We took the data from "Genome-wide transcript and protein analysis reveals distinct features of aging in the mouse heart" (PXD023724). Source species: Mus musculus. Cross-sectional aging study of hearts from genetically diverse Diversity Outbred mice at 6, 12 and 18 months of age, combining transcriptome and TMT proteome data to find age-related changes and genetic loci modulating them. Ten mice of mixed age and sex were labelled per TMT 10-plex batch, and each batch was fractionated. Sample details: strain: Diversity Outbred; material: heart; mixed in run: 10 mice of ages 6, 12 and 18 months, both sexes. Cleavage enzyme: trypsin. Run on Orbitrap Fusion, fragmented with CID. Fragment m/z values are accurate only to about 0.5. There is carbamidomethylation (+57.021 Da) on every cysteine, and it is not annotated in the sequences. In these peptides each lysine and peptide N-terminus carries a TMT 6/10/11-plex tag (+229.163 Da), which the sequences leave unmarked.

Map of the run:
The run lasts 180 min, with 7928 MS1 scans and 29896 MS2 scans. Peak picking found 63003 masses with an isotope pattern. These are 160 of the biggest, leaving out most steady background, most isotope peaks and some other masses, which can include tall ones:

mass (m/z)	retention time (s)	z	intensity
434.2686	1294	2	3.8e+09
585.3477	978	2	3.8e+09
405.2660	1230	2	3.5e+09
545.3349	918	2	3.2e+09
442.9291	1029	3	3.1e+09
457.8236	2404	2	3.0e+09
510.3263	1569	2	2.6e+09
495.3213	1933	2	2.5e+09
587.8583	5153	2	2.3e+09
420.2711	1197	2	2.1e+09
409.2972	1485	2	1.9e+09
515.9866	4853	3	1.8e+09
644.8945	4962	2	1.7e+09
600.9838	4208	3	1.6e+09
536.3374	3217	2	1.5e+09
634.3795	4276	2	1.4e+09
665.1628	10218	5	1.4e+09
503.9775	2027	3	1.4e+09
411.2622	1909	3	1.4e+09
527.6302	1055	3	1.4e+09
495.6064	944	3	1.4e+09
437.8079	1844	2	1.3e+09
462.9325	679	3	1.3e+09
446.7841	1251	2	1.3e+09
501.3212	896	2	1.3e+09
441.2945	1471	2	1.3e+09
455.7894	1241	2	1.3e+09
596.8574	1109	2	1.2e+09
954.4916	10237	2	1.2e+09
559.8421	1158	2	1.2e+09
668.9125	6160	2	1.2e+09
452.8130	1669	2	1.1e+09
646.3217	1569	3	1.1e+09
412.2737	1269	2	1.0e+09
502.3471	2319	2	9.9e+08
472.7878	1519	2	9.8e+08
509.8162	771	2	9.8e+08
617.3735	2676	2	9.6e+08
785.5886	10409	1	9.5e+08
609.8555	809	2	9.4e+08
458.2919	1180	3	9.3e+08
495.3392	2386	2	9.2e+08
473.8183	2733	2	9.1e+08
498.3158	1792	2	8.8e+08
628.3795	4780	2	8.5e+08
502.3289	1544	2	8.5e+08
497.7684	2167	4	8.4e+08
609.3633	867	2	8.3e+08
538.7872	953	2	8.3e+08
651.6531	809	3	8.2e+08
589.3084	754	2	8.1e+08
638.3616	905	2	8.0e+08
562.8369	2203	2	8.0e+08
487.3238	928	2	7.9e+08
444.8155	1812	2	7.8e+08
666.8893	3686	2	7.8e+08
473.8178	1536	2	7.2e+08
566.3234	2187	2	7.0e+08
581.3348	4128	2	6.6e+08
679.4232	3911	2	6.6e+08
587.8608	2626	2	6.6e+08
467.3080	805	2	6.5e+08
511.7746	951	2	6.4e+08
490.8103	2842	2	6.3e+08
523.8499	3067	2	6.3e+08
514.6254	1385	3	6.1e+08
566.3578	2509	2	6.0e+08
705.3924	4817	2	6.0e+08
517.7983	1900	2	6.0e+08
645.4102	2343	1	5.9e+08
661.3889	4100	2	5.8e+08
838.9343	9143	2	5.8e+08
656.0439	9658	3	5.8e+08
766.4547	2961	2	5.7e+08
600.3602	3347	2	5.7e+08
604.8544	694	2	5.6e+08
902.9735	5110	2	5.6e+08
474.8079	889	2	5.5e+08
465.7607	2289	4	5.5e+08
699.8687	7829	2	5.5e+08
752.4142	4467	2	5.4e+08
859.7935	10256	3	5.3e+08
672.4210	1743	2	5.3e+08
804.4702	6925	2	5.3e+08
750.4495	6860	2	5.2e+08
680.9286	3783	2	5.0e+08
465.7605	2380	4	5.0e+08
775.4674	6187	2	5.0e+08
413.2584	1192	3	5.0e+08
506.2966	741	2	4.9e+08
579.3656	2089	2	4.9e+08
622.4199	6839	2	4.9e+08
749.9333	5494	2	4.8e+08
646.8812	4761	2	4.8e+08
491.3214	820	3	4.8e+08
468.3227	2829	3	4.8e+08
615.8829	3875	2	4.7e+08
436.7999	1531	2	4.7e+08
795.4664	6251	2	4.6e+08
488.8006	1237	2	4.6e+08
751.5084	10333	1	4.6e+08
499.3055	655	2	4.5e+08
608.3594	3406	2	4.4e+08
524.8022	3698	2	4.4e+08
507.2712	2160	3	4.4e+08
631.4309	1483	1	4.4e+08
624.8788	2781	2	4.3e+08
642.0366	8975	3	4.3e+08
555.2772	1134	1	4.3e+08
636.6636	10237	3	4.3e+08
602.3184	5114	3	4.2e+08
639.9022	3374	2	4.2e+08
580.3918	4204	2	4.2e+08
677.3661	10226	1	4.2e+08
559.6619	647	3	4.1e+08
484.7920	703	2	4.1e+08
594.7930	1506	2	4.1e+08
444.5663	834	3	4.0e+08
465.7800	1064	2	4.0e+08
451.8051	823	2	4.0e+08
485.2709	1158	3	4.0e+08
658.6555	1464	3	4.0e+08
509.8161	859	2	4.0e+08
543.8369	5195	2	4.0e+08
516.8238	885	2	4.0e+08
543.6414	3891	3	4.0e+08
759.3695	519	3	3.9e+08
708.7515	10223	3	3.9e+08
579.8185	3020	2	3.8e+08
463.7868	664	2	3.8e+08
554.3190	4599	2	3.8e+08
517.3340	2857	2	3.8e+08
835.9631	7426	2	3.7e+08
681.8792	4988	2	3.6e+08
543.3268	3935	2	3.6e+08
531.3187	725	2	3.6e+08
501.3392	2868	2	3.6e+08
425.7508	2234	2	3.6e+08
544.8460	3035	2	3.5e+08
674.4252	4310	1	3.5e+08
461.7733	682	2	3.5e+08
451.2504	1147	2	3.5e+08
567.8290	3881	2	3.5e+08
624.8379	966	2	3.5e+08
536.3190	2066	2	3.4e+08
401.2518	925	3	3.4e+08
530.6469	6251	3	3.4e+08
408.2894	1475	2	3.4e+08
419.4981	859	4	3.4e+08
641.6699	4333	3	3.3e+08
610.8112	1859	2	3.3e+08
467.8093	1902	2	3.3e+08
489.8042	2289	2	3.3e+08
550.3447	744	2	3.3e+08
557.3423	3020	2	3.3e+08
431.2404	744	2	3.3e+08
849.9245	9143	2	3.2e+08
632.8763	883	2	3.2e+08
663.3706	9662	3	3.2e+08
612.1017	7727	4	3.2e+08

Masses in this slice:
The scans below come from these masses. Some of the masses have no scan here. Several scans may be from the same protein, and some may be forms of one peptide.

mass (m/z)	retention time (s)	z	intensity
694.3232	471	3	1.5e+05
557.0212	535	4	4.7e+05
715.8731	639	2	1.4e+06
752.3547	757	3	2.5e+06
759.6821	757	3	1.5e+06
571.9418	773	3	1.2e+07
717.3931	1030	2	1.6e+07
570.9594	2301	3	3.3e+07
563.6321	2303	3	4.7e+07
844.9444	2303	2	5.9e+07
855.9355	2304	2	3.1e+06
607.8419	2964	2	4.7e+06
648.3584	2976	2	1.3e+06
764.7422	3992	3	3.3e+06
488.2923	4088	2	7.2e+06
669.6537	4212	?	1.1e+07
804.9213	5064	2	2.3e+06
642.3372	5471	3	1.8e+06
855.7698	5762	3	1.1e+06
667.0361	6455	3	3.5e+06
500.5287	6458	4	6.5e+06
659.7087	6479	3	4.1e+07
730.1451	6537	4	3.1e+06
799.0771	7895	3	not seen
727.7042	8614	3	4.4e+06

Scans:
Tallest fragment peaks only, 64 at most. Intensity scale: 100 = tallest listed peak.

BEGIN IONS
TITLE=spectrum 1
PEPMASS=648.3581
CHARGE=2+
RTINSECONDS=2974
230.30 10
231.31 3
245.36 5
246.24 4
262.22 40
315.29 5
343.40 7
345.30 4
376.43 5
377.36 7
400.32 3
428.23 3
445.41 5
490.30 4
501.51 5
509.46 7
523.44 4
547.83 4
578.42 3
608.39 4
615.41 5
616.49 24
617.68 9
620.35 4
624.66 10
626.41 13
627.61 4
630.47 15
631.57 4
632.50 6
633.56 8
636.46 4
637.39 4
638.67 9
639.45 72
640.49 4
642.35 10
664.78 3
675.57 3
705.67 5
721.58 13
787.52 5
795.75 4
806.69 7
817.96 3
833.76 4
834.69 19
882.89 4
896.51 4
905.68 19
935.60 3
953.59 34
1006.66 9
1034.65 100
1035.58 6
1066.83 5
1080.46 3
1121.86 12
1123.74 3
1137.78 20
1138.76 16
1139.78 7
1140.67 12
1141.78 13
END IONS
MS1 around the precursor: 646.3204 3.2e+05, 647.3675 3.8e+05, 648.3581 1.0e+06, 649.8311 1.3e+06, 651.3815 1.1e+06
Suggested sequence: LGTYGLAESR
Estimated confidence: very strong, 99%
Alternative assignments: none
Ion assignments: 262.22 (y2), 632.50 (y6), 896.51 (y8), 953.59 (y9), 343.40 (b1), 400.32 (b2), 501.51 (b3), 721.58 (b5), 834.69 (b6), 905.68 (b7), 1034.65 (b8), 1121.86 (b9), 245.36 (y2-NH3), 445.41 (y4-NH3), 615.41 (y6-NH3), 935.60 (y9-H2O), 636.46 (a4), 1006.66 (a8), 639.45 (parent-H2O 2+), 1035.58 (b8 isotope)

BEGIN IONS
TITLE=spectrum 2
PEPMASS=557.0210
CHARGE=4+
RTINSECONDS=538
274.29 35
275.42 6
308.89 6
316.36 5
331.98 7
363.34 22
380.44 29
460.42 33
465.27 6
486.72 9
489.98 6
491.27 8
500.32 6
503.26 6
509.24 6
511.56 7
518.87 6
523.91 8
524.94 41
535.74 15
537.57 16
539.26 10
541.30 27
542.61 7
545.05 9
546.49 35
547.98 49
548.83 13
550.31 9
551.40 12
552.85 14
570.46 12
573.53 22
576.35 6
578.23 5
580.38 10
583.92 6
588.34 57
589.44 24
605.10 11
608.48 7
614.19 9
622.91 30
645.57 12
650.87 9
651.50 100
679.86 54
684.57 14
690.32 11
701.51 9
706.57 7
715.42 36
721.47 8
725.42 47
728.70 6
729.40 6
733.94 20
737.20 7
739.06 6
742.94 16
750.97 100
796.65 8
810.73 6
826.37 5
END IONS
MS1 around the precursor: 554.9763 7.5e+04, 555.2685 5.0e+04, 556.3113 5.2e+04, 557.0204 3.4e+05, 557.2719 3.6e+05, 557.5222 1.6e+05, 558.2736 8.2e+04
Suggested sequence: REEDEEGAVNAAHQGEVR
Estimated confidence: very strong, 99%
Alternative assignments: none
Ion assignments: 274.29 (y2), 460.42 (y4), 588.34 (y5), 725.42 (y6), 363.34 (y6 2+), 796.65 (y7), 491.27 (y9 2+), 576.35 (y11 2+), 605.10 (y12 2+), 733.94 (y14 2+), 380.44 (b4 2+), 573.53 (b8 2+), 622.91 (b9 2+), 679.86 (b10 2+), 715.42 (b11 2+), 750.97 (b12 2+), 651.50 (b16 3+), 684.57 (b17 3+), 552.85 (parent-H2O 4+), 589.44 (y5 isotope)

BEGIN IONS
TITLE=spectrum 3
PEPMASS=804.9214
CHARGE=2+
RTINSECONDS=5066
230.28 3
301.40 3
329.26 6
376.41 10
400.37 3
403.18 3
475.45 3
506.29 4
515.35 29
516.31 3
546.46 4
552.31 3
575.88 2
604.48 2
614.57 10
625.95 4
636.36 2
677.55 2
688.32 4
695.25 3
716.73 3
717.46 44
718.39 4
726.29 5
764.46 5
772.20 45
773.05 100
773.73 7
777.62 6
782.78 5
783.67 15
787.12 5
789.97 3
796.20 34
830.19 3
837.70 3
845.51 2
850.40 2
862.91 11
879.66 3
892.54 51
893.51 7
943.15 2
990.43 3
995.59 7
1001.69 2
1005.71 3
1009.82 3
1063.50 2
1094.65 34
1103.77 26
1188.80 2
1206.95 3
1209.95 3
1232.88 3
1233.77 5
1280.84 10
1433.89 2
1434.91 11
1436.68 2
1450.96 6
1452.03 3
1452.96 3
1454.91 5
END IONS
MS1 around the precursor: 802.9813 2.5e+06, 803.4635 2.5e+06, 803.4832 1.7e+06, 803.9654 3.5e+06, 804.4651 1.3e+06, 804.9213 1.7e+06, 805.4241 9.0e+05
Suggested sequence: VADVYDISNIDR
Estimated confidence: very strong, 99%
Alternative assignments: none
Ion assignments: 403.18 (y3), 604.48 (y5), 717.46 (y6), 995.59 (y8), 1094.65 (y9), 1280.84 (y11), 329.26 (b1), 400.37 (b2), 515.35 (b3), 614.57 (b4), 777.62 (b5), 892.54 (b6), 1005.71 (b7), 1434.91 (b11), 1188.80 (b9-H2O), 301.40 (a1), 796.20 (parent-H2O 2+), 516.31 (b3 isotope), 718.39 (y6 isotope), 893.51 (b6 isotope)

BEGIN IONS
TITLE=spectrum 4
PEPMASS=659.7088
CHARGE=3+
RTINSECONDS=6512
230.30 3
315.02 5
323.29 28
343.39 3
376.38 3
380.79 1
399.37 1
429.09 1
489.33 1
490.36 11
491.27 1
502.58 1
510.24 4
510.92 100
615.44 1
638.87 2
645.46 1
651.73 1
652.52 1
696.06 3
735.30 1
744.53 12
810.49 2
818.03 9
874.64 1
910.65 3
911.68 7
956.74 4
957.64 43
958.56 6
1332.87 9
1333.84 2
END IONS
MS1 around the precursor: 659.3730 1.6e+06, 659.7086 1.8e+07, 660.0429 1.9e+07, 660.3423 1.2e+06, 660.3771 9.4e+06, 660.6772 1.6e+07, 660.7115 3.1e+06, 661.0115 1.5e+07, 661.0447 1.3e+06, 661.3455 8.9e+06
Suggested sequence: LFPPSADYPDLRK
Estimated confidence: very strong, 99%
Alternative assignments: none
Ion assignments: 376.38 (y1), 323.29 (y3 2+), 510.92 (y6 2+), 696.06 (y10 2+), 744.53 (y11 2+), 818.03 (y12 2+), 343.39 (b1), 490.36 (b2), 957.64 (b7), 1332.87 (b10), 491.27 (b2 isotope), 958.56 (b7 isotope), 1333.84 (b10 isotope)

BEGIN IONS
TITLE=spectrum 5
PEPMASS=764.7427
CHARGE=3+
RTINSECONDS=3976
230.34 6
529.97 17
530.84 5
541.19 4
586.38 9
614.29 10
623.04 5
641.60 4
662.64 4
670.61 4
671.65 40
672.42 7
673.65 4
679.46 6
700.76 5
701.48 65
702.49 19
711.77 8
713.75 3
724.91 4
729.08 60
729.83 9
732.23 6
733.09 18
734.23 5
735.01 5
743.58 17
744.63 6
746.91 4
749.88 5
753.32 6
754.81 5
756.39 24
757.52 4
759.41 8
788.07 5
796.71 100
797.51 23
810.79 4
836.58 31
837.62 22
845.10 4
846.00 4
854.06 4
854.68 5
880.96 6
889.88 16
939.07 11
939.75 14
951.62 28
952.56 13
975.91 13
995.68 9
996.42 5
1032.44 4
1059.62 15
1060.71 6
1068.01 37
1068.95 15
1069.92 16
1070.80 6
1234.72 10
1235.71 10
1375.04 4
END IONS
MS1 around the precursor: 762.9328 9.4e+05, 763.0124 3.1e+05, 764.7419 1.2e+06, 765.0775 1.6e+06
Suggested sequence: LNEDKPADDYSAVLQR
Estimated confidence: very strong, 99%
Alternative assignments: none
Ion assignments: 836.58 (y7), 951.62 (y8), 1234.72 (y11), 796.71 (y12 2+), 975.91 (y15 2+), 701.48 (b4), 529.97 (b5 2+), 614.29 (b7 2+), 671.65 (b8 2+), 729.08 (b9 2+), 810.79 (b10 2+), 889.88 (b12 2+), 939.07 (b13 2+), 995.68 (b14 2+), 1059.62 (b15 2+), 662.64 (b8-H2O 2+), 586.38 (y5 or b3), 702.49 (b4 isotope), 952.56 (y8 isotope)

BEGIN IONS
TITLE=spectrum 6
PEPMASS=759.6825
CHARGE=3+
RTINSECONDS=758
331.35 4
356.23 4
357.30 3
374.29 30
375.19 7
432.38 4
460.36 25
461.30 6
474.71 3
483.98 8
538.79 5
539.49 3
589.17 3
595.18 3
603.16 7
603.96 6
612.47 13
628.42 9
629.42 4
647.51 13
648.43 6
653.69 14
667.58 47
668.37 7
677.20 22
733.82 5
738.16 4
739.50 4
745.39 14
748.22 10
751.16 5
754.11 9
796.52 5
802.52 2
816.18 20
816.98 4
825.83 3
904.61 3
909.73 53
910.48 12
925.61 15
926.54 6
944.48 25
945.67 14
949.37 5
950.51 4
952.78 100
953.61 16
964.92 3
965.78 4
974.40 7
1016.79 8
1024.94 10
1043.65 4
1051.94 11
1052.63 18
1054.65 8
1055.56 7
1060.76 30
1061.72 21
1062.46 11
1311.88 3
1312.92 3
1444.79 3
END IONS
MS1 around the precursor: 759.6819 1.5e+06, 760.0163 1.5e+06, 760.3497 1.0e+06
Suggested sequence: no peptide assigned

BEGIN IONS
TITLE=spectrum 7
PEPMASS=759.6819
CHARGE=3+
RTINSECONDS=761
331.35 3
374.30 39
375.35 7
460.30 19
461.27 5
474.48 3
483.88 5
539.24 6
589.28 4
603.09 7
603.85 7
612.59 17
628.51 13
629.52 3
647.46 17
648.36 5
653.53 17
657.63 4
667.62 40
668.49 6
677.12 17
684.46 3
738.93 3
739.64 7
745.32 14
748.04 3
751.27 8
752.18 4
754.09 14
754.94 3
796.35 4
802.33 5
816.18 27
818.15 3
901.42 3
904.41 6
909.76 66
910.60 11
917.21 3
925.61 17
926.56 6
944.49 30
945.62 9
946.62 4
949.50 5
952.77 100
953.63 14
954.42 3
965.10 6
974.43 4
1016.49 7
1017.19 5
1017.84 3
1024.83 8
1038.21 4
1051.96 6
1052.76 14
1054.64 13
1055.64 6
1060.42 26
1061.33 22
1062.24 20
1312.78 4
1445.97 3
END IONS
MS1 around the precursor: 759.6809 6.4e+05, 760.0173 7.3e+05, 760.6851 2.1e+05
Suggested sequence: unidentified

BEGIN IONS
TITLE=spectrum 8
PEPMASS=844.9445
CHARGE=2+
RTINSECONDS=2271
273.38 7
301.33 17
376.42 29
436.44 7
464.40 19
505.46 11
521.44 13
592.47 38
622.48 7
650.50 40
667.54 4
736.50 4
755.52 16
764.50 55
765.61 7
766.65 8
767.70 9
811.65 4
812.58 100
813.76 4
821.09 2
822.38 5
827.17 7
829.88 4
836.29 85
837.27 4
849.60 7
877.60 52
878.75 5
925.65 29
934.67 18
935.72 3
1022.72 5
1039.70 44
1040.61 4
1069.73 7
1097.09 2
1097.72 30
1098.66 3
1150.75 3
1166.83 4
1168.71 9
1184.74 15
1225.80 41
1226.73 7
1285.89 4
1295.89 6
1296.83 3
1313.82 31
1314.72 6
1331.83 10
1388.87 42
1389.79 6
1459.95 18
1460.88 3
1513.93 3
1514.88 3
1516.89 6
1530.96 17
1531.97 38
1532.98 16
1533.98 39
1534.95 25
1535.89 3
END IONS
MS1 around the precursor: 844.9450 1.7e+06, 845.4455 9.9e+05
Suggested sequence: AYGENIGYSEK
Estimated confidence: very strong, 99%
Alternative assignments: none
Ion assignments: 376.42 (y1), 505.46 (y2), 592.47 (y3), 755.52 (y4), 812.58 (y5), 925.65 (y6), 1039.70 (y7), 1168.71 (y8), 1225.80 (y9), 1388.87 (y10), 301.33 (b1), 464.40 (b2), 521.44 (b3), 650.50 (b4), 764.50 (b5), 877.60 (b6), 934.67 (b7), 1097.72 (b8), 1184.74 (b9), 1313.82 (b10), 1022.72 (y7-NH3), 1150.75 (y8-H2O), 1166.83 (b9-H2O), 1295.89 (b10-H2O), 273.38 (a1), 436.44 (a2), 622.48 (a4), 736.50 (a5), 849.60 (a6), 1069.73 (a8), 836.29 (parent-H2O 2+), 765.61 (b5 isotope), 813.76 (y5 isotope), 878.75 (b6 isotope), 935.72 (b7 isotope), 1040.61 (y7 isotope), 1098.66 (b8 isotope), 1226.73 (y9 isotope), 1314.72 (b10 isotope), 1389.79 (y10 isotope)

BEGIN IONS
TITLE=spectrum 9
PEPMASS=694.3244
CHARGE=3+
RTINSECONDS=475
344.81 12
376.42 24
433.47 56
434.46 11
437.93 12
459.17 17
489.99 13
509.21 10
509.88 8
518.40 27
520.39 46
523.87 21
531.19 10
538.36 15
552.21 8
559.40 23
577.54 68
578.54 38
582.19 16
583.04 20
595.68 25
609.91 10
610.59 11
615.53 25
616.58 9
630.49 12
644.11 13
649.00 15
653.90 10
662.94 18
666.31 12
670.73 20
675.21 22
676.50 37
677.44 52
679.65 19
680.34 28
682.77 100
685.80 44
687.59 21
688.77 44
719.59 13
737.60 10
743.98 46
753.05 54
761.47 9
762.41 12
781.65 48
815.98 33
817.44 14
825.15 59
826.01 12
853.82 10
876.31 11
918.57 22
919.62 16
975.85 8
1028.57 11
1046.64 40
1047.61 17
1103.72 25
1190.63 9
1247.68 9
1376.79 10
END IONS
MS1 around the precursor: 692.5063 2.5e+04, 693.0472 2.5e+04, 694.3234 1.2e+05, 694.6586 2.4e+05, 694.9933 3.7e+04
Suggested sequence: EEEDGEGAGSGEQGSGK
Estimated confidence: very strong, 99%
Alternative assignments: none
Ion assignments: 376.42 (y1), 433.47 (y2), 520.39 (y3), 577.54 (y4), 489.99 (y8 2+), 518.40 (y9 2+), 918.57 (b6), 1046.64 (b8), 523.87 (b8 2+), 1103.72 (b9), 1190.63 (b10), 1247.68 (b11), 1376.79 (b12), 753.05 (b13 2+), 781.65 (b14 2+), 825.15 (b15 2+), 687.59 (y5-H2O), 1028.57 (b8-H2O), 615.53 (b11-H2O 2+), 743.98 (b13-H2O 2+), 815.98 (b15-H2O 2+), 761.47 (a5), 853.82 (b16 2+ or y16-NH3 2+), 434.46 (y2 isotope), 919.62 (b6 isotope), 1047.61 (b8 isotope)

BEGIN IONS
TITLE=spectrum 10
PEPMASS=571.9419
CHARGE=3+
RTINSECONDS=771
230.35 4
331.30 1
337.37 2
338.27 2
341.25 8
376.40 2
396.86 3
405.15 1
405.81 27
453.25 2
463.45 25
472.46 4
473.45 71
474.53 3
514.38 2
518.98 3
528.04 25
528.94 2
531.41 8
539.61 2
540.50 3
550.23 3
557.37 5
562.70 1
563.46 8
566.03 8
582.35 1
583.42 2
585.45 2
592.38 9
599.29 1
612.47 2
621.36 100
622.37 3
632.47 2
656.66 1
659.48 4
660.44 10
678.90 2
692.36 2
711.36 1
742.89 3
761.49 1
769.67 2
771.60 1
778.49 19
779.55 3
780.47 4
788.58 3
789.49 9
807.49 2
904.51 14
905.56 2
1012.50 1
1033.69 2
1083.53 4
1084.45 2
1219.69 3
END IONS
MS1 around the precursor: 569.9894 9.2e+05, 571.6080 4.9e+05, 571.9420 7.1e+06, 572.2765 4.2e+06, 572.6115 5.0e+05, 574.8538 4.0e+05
Suggested sequence: TAEEEDEADPK plus a sodium ion in place of a proton (+21.982 Da), site not determined
Estimated confidence: strong, 90%
Alternative assignments: none
Ion assignments: 376.40 (y1), 473.45 (y2), 659.48 (y4), 405.81 (y5 2+), 463.45 (y6 2+), 528.04 (y7 2+), 592.38 (y8 2+), 331.30 (b1), 531.41 (b3), 660.44 (b4), 789.49 (b5), 904.51 (b6), 621.36 (b9 2+), 396.86 (y5-H2O 2+), 518.98 (y7-H2O 2+), 583.42 (y8-H2O 2+), 566.03 (parent-H2O 3+), 474.53 (y2 isotope), 905.56 (b6 isotope)

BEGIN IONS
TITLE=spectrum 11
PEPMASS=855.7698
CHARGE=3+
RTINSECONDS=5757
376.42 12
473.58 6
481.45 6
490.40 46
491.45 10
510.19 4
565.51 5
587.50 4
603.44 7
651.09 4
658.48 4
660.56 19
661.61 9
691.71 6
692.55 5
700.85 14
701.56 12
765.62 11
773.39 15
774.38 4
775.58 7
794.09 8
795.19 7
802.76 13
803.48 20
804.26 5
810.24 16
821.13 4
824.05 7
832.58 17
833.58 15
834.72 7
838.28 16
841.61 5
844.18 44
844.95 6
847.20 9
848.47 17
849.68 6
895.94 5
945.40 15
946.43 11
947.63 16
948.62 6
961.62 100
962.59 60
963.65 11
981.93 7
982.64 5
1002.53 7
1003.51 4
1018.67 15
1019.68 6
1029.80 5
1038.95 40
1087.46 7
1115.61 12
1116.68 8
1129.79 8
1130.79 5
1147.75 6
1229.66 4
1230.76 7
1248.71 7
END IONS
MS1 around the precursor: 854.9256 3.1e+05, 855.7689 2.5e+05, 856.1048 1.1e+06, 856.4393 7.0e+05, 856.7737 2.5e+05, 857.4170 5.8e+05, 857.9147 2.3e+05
Suggested sequence: SPASFEIPASTTEADGDGLNK
Estimated confidence: very strong, 99%
Alternative assignments: none
Ion assignments: 376.42 (y1), 490.40 (y2), 603.44 (y3), 660.56 (y4), 775.58 (y5), 832.58 (y6), 947.63 (y7), 1018.67 (y8), 1147.75 (y9), 1248.71 (y10), 848.47 (b6), 961.62 (b7), 1129.79 (b9), 810.24 (b14 2+), 1038.95 (b19 2+), 1230.76 (y10-H2O), 765.62 (b13-H2O 2+), 491.45 (y2 isotope), 661.61 (y4 isotope), 948.62 (y7 isotope), 962.59 (b7 isotope), 1019.68 (y8 isotope), 1130.79 (b9 isotope)

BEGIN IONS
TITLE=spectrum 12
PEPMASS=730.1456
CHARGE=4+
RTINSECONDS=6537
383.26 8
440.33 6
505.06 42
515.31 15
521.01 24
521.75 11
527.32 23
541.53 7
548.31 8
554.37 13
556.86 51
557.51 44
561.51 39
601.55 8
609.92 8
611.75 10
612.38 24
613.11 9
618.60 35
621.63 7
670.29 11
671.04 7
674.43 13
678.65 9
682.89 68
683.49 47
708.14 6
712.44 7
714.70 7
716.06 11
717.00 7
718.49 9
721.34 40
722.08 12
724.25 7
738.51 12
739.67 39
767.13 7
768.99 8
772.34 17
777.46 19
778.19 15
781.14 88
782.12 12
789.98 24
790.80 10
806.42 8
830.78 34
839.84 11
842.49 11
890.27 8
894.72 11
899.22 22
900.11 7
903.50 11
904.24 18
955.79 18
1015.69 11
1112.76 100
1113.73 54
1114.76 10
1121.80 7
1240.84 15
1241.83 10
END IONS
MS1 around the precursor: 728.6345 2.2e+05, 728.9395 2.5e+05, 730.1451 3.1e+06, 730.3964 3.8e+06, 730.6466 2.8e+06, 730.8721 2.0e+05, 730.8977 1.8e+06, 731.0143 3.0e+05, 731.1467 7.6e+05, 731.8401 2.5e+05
Suggested sequence: TPLHSNELNEITVQPGGYHVLTLR
Estimated confidence: very strong, 99%
Alternative assignments: none
Ion assignments: 601.55 (y5), 738.51 (y6), 1015.69 (y9), 1112.76 (y10), 556.86 (y10 2+), 1240.84 (y11), 670.29 (y12 2+), 721.34 (y13 2+), 777.46 (y14 2+), 899.22 (y16 2+), 955.79 (y17 2+), 718.49 (y19 3+), 541.53 (b3), 383.26 (b5 2+), 440.33 (b6 2+), 505.06 (b7 2+), 1121.80 (b8), 561.51 (b8 2+), 618.60 (b9 2+), 682.89 (b10 2+), 739.67 (b11 2+), 789.98 (b12 2+), 839.84 (b13 2+), 903.50 (b14 2+), 806.42 (b20 3+), 781.14 (b12-H2O 2+), 894.72 (b14-H2O 2+), 830.78 (y22 3+ or b13-H2O 2+), 1113.73 (y10 isotope), 1241.83 (y11 isotope)

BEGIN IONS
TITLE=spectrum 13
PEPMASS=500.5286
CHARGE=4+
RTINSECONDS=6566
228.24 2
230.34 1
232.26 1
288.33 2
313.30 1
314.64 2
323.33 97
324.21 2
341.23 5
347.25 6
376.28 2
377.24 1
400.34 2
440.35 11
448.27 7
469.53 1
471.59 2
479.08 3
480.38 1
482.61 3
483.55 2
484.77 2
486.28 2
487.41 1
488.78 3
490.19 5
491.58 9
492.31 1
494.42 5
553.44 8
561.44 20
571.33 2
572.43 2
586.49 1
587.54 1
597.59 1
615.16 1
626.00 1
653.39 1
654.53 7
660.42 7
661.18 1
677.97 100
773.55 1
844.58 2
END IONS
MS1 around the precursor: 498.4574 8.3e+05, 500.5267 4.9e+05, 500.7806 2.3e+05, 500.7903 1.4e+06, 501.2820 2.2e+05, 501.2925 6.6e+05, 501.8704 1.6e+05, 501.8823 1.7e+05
Suggested sequence: LFPPSADYPDLRK plus a sodium ion in place of a proton (+21.982 Da), site not determined
Estimated confidence: strong, 90%
Alternative assignments: none
Ion assignments: 376.28 (y1), 323.33 (y3 2+), 677.97 (b10 2+)

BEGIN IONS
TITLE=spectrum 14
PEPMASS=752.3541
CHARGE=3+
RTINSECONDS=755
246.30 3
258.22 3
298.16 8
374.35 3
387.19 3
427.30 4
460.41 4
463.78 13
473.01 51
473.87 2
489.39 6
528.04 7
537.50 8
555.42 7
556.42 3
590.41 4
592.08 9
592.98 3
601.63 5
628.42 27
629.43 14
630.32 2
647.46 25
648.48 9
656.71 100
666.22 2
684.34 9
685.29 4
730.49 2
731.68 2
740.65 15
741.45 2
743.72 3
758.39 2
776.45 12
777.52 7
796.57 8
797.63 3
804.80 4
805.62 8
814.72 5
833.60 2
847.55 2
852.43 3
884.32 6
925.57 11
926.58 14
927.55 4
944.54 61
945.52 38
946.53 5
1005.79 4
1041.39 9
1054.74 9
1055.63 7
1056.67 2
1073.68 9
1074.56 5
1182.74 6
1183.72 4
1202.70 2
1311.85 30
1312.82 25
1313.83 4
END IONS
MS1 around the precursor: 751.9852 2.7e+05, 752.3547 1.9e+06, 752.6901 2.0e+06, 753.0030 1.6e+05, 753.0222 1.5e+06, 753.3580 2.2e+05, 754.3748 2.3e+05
Suggested sequence: TEPAPAEEQEPAEGTDQAR
Estimated confidence: very strong, 99%
Alternative assignments: none
Ion assignments: 246.30 (y2), 374.35 (y3), 489.39 (y4), 590.41 (y5), 647.46 (y6), 776.45 (y7), 847.55 (y8), 944.54 (y9), 473.01 (y9 2+), 1073.68 (y10), 537.50 (y10 2+), 601.63 (y11 2+), 730.49 (y13 2+), 814.72 (y15 2+), 460.41 (b2), 628.42 (b4), 796.57 (b6), 925.57 (b7), 1054.74 (b8), 1182.74 (b9), 592.08 (b9 2+), 1311.85 (b10), 656.71 (b10 2+), 740.65 (b12 2+), 1005.79 (b17 2+), 1041.39 (b18 2+), 926.58 (y9-H2O), 648.48 (y6 isotope), 777.52 (y7 isotope), 797.63 (b6 isotope), 945.52 (y9 isotope), 1074.56 (y10 isotope), 1183.72 (b9 isotope), 1312.82 (b10 isotope)

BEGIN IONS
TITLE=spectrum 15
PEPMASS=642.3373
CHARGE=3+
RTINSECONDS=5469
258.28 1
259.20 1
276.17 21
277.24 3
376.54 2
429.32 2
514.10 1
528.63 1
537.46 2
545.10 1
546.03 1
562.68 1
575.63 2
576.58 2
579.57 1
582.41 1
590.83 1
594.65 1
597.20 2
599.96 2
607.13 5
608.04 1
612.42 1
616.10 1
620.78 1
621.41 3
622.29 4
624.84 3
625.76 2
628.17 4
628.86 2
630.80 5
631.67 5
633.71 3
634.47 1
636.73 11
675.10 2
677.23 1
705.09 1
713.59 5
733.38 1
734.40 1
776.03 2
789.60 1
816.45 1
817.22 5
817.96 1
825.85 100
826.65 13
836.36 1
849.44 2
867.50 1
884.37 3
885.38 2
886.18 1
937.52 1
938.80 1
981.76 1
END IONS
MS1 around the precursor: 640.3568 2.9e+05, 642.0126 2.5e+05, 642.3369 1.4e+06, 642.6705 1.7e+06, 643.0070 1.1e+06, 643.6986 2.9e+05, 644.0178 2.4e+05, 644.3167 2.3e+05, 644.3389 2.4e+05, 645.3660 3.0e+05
Suggested sequence: none found

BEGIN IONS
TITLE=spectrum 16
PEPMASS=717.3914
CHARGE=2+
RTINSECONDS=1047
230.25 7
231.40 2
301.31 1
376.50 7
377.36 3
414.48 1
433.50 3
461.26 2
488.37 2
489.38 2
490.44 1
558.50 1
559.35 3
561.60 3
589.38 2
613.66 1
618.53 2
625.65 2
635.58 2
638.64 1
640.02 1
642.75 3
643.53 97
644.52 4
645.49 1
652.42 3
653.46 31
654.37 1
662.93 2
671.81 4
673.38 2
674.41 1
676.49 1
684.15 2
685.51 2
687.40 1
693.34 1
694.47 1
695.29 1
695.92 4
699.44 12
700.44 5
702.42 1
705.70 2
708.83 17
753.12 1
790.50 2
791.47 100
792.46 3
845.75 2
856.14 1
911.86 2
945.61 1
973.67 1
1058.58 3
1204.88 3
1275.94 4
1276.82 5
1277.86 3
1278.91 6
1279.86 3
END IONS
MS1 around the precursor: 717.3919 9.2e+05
Suggested sequence: ACQSDPGLK
Estimated confidence: very strong, 99%
Alternative assignments: none
Ion assignments: 376.50 (y1), 643.53 (y4), 461.26 (b2), 589.38 (b3), 791.47 (b5), 1058.58 (b8), 433.50 (a2), 644.52 (y4 isotope), 792.46 (b5 isotope)

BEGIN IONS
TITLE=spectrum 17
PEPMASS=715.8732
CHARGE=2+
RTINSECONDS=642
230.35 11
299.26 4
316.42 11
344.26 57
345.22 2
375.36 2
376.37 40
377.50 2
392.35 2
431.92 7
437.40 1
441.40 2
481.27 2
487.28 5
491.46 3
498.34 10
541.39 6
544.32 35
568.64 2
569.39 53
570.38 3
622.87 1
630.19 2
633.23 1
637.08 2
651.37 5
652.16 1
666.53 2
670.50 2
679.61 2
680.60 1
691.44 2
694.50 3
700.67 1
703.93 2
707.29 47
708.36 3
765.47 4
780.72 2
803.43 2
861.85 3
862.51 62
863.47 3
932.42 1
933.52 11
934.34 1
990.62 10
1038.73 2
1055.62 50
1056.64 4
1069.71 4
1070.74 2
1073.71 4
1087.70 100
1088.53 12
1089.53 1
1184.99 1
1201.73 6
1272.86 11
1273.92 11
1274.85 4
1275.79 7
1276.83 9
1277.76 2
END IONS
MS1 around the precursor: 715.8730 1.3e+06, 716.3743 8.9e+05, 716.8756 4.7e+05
Suggested sequence: NPGAPNCDK
Estimated confidence: very strong, 99%
Alternative assignments: none
Ion assignments: 376.37 (y1), 491.46 (y2), 651.37 (y3), 765.47 (y4), 862.51 (y5), 431.92 (y5 2+), 933.52 (y6), 990.62 (y7), 1087.70 (y8), 544.32 (y8 2+), 344.26 (b1), 441.40 (b2), 498.34 (b3), 569.39 (b4), 666.53 (b5), 1055.62 (b8), 1069.71 (y8-H2O), 481.27 (b3-NH3), 316.42 (a1), 541.39 (a4), 707.29 (parent-H2O 2+), 377.50 (y1 isotope), 570.38 (b4 isotope), 863.47 (y5 isotope), 934.34 (y6 isotope), 1056.64 (b8 isotope), 1070.74 (y8-H2O isotope), 1088.53 (y8 isotope)

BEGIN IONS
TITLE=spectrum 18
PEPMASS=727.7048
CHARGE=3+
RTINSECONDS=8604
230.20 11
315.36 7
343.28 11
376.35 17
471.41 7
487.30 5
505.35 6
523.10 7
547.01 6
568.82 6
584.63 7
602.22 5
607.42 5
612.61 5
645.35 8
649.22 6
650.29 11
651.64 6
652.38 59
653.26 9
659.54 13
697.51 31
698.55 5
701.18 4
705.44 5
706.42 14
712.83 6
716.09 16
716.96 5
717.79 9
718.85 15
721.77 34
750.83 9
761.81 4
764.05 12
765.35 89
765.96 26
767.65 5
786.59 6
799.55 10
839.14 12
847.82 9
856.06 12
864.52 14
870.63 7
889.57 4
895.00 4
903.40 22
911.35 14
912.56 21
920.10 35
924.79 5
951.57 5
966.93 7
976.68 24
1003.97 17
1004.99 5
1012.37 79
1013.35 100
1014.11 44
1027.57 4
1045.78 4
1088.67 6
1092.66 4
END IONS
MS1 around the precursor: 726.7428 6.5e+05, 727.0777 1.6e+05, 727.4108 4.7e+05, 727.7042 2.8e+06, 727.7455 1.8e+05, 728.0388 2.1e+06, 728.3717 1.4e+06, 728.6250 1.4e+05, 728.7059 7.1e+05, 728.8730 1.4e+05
Suggested sequence: none found

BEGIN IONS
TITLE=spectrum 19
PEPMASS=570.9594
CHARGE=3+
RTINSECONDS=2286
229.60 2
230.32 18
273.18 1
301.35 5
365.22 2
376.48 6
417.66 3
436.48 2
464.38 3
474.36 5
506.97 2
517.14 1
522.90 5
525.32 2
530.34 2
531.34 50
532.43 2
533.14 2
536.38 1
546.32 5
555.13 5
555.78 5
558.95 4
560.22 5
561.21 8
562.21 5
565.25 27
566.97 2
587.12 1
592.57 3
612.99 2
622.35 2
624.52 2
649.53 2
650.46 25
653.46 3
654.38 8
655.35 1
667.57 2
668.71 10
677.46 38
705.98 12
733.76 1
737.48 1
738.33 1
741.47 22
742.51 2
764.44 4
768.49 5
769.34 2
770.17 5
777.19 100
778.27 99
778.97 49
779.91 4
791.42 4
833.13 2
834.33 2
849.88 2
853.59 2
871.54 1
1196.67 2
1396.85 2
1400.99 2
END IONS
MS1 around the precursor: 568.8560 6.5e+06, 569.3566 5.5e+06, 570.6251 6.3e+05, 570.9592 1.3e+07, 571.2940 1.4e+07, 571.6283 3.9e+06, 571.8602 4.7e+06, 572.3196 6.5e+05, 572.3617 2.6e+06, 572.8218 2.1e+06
Compared with scan 8, this peptide measures about 21.98 Da heavier. Recurring here: that scan's b1, b2, b4, b5 and y1.
Suggested sequence: AYGENIGYSEK, carrying a sodium ion in place of a proton (+21.982 Da) at an undetermined site
Estimated confidence: strong, 90%
Alternative assignments: none
Ion assignments: 376.48 (y1), 474.36 (y6 2+), 531.34 (y7 2+), 624.52 (y9 2+), 705.98 (y10 2+), 301.35 (b1), 464.38 (b2), 650.46 (b4), 764.44 (b5), 668.71 (b10 2+), 565.25 (parent-H2O 3+)

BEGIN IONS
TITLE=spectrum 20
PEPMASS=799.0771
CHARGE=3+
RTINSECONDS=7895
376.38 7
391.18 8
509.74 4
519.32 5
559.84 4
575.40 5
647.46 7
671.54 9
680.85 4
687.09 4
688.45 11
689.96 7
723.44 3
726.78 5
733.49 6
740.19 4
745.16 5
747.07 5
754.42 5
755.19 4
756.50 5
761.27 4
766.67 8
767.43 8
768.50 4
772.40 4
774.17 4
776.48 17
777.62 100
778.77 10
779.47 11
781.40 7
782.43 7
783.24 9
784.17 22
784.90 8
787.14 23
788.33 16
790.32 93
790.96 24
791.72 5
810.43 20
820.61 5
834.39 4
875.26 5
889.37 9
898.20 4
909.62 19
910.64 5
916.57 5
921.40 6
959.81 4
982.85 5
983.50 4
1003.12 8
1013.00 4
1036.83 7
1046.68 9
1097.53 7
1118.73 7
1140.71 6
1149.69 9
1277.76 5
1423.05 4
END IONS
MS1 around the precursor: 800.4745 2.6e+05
Suggested sequence: FQTTLTDIQTQIEQQSER
Estimated confidence: very strong, 99%
Alternative assignments: none
Ion assignments: 391.18 (y3), 519.32 (y4), 647.46 (y5), 776.48 (y6), 889.37 (y7), 1118.73 (y9), 559.84 (y9 2+), 820.61 (b5), 1149.69 (b8), 1277.76 (b9), 689.96 (b10 2+), 810.43 (b12 2+), 875.26 (b13 2+), 1003.12 (b15 2+), 1046.68 (b16 2+), 671.54 (y11-H2O 2+), 779.47 (y13-H2O 2+)

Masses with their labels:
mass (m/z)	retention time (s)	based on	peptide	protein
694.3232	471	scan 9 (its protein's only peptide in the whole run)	EEEDGEGAGSGEQGSGK	Esrra (rests on one peptide)
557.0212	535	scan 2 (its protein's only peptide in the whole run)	REEDEEGAVNAAHQGEVR	Vcan (rests on one peptide)
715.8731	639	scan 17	NPGAPNCDK	Srl
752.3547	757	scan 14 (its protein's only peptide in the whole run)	TEPAPAEEQEPAEGTDQAR	Akap12 (rests on one peptide)
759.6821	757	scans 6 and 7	not assigned	-
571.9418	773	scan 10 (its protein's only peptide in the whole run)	TAEEEDEADPK with a sodium ion in place of a proton (+21.982 Da) (unlocalised)	Ptms (rests on one peptide)
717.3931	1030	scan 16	ACQSDPGLK	Tacc2
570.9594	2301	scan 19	AYGENIGYSEK with a sodium ion in place of a proton (+21.982 Da); the site is not settled	Atp1b1
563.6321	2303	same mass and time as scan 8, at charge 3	AYGENIGYSEK	Atp1b1
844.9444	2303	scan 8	AYGENIGYSEK	Atp1b1
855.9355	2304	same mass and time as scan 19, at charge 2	AYGENIGYSEK + a sodium ion in place of a proton (+21.982 Da) (site open)	Atp1b1
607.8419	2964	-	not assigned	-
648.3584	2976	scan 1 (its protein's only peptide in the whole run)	LGTYGLAESR	Slc25a35 (rests on one peptide)
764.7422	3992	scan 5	LNEDKPADDYSAVLQR	Srl
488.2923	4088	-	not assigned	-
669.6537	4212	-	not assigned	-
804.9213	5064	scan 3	VADVYDISNIDR	Ckmt2
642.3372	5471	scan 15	not assigned	-
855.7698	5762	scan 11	SPASFEIPASTTEADGDGLNK	Tacc2
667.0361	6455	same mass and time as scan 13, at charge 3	LFPPSADYPDLRK and a sodium ion in place of a proton (+21.982 Da), position not fixed by the fragments	Ckmt2
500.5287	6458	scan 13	LFPPSADYPDLRK plus a sodium ion in place of a proton (+21.982 Da), site not determined	Ckmt2
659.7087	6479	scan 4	LFPPSADYPDLRK	Ckmt2
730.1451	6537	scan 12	TPLHSNELNEITVQPGGYHVLTLR	Obscn
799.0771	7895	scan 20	FQTTLTDIQTQIEQQSER	Txlnb
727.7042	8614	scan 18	not assigned	-

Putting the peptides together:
- Scans 3, 4 and 13: 2 peptides of Creatine kinase S-type, mitochondrial (Ckmt2, Q6P8J7). These scans cover residues 47-59 and 364-375 of its 419 residues.
- Scans 5 and 17: 2 peptides of Sarcalumenin (Srl, Q7TQ48). These scans cover residues 43-58 and 450-458 of its 472 residues.
- Scans 11 and 16: 2 peptides of Transforming, acidic coiled-coil containing protein 2 (Tacc2, E9Q8T1). These scans cover residues 818-826 and 2290-2310 of its 2879 residues.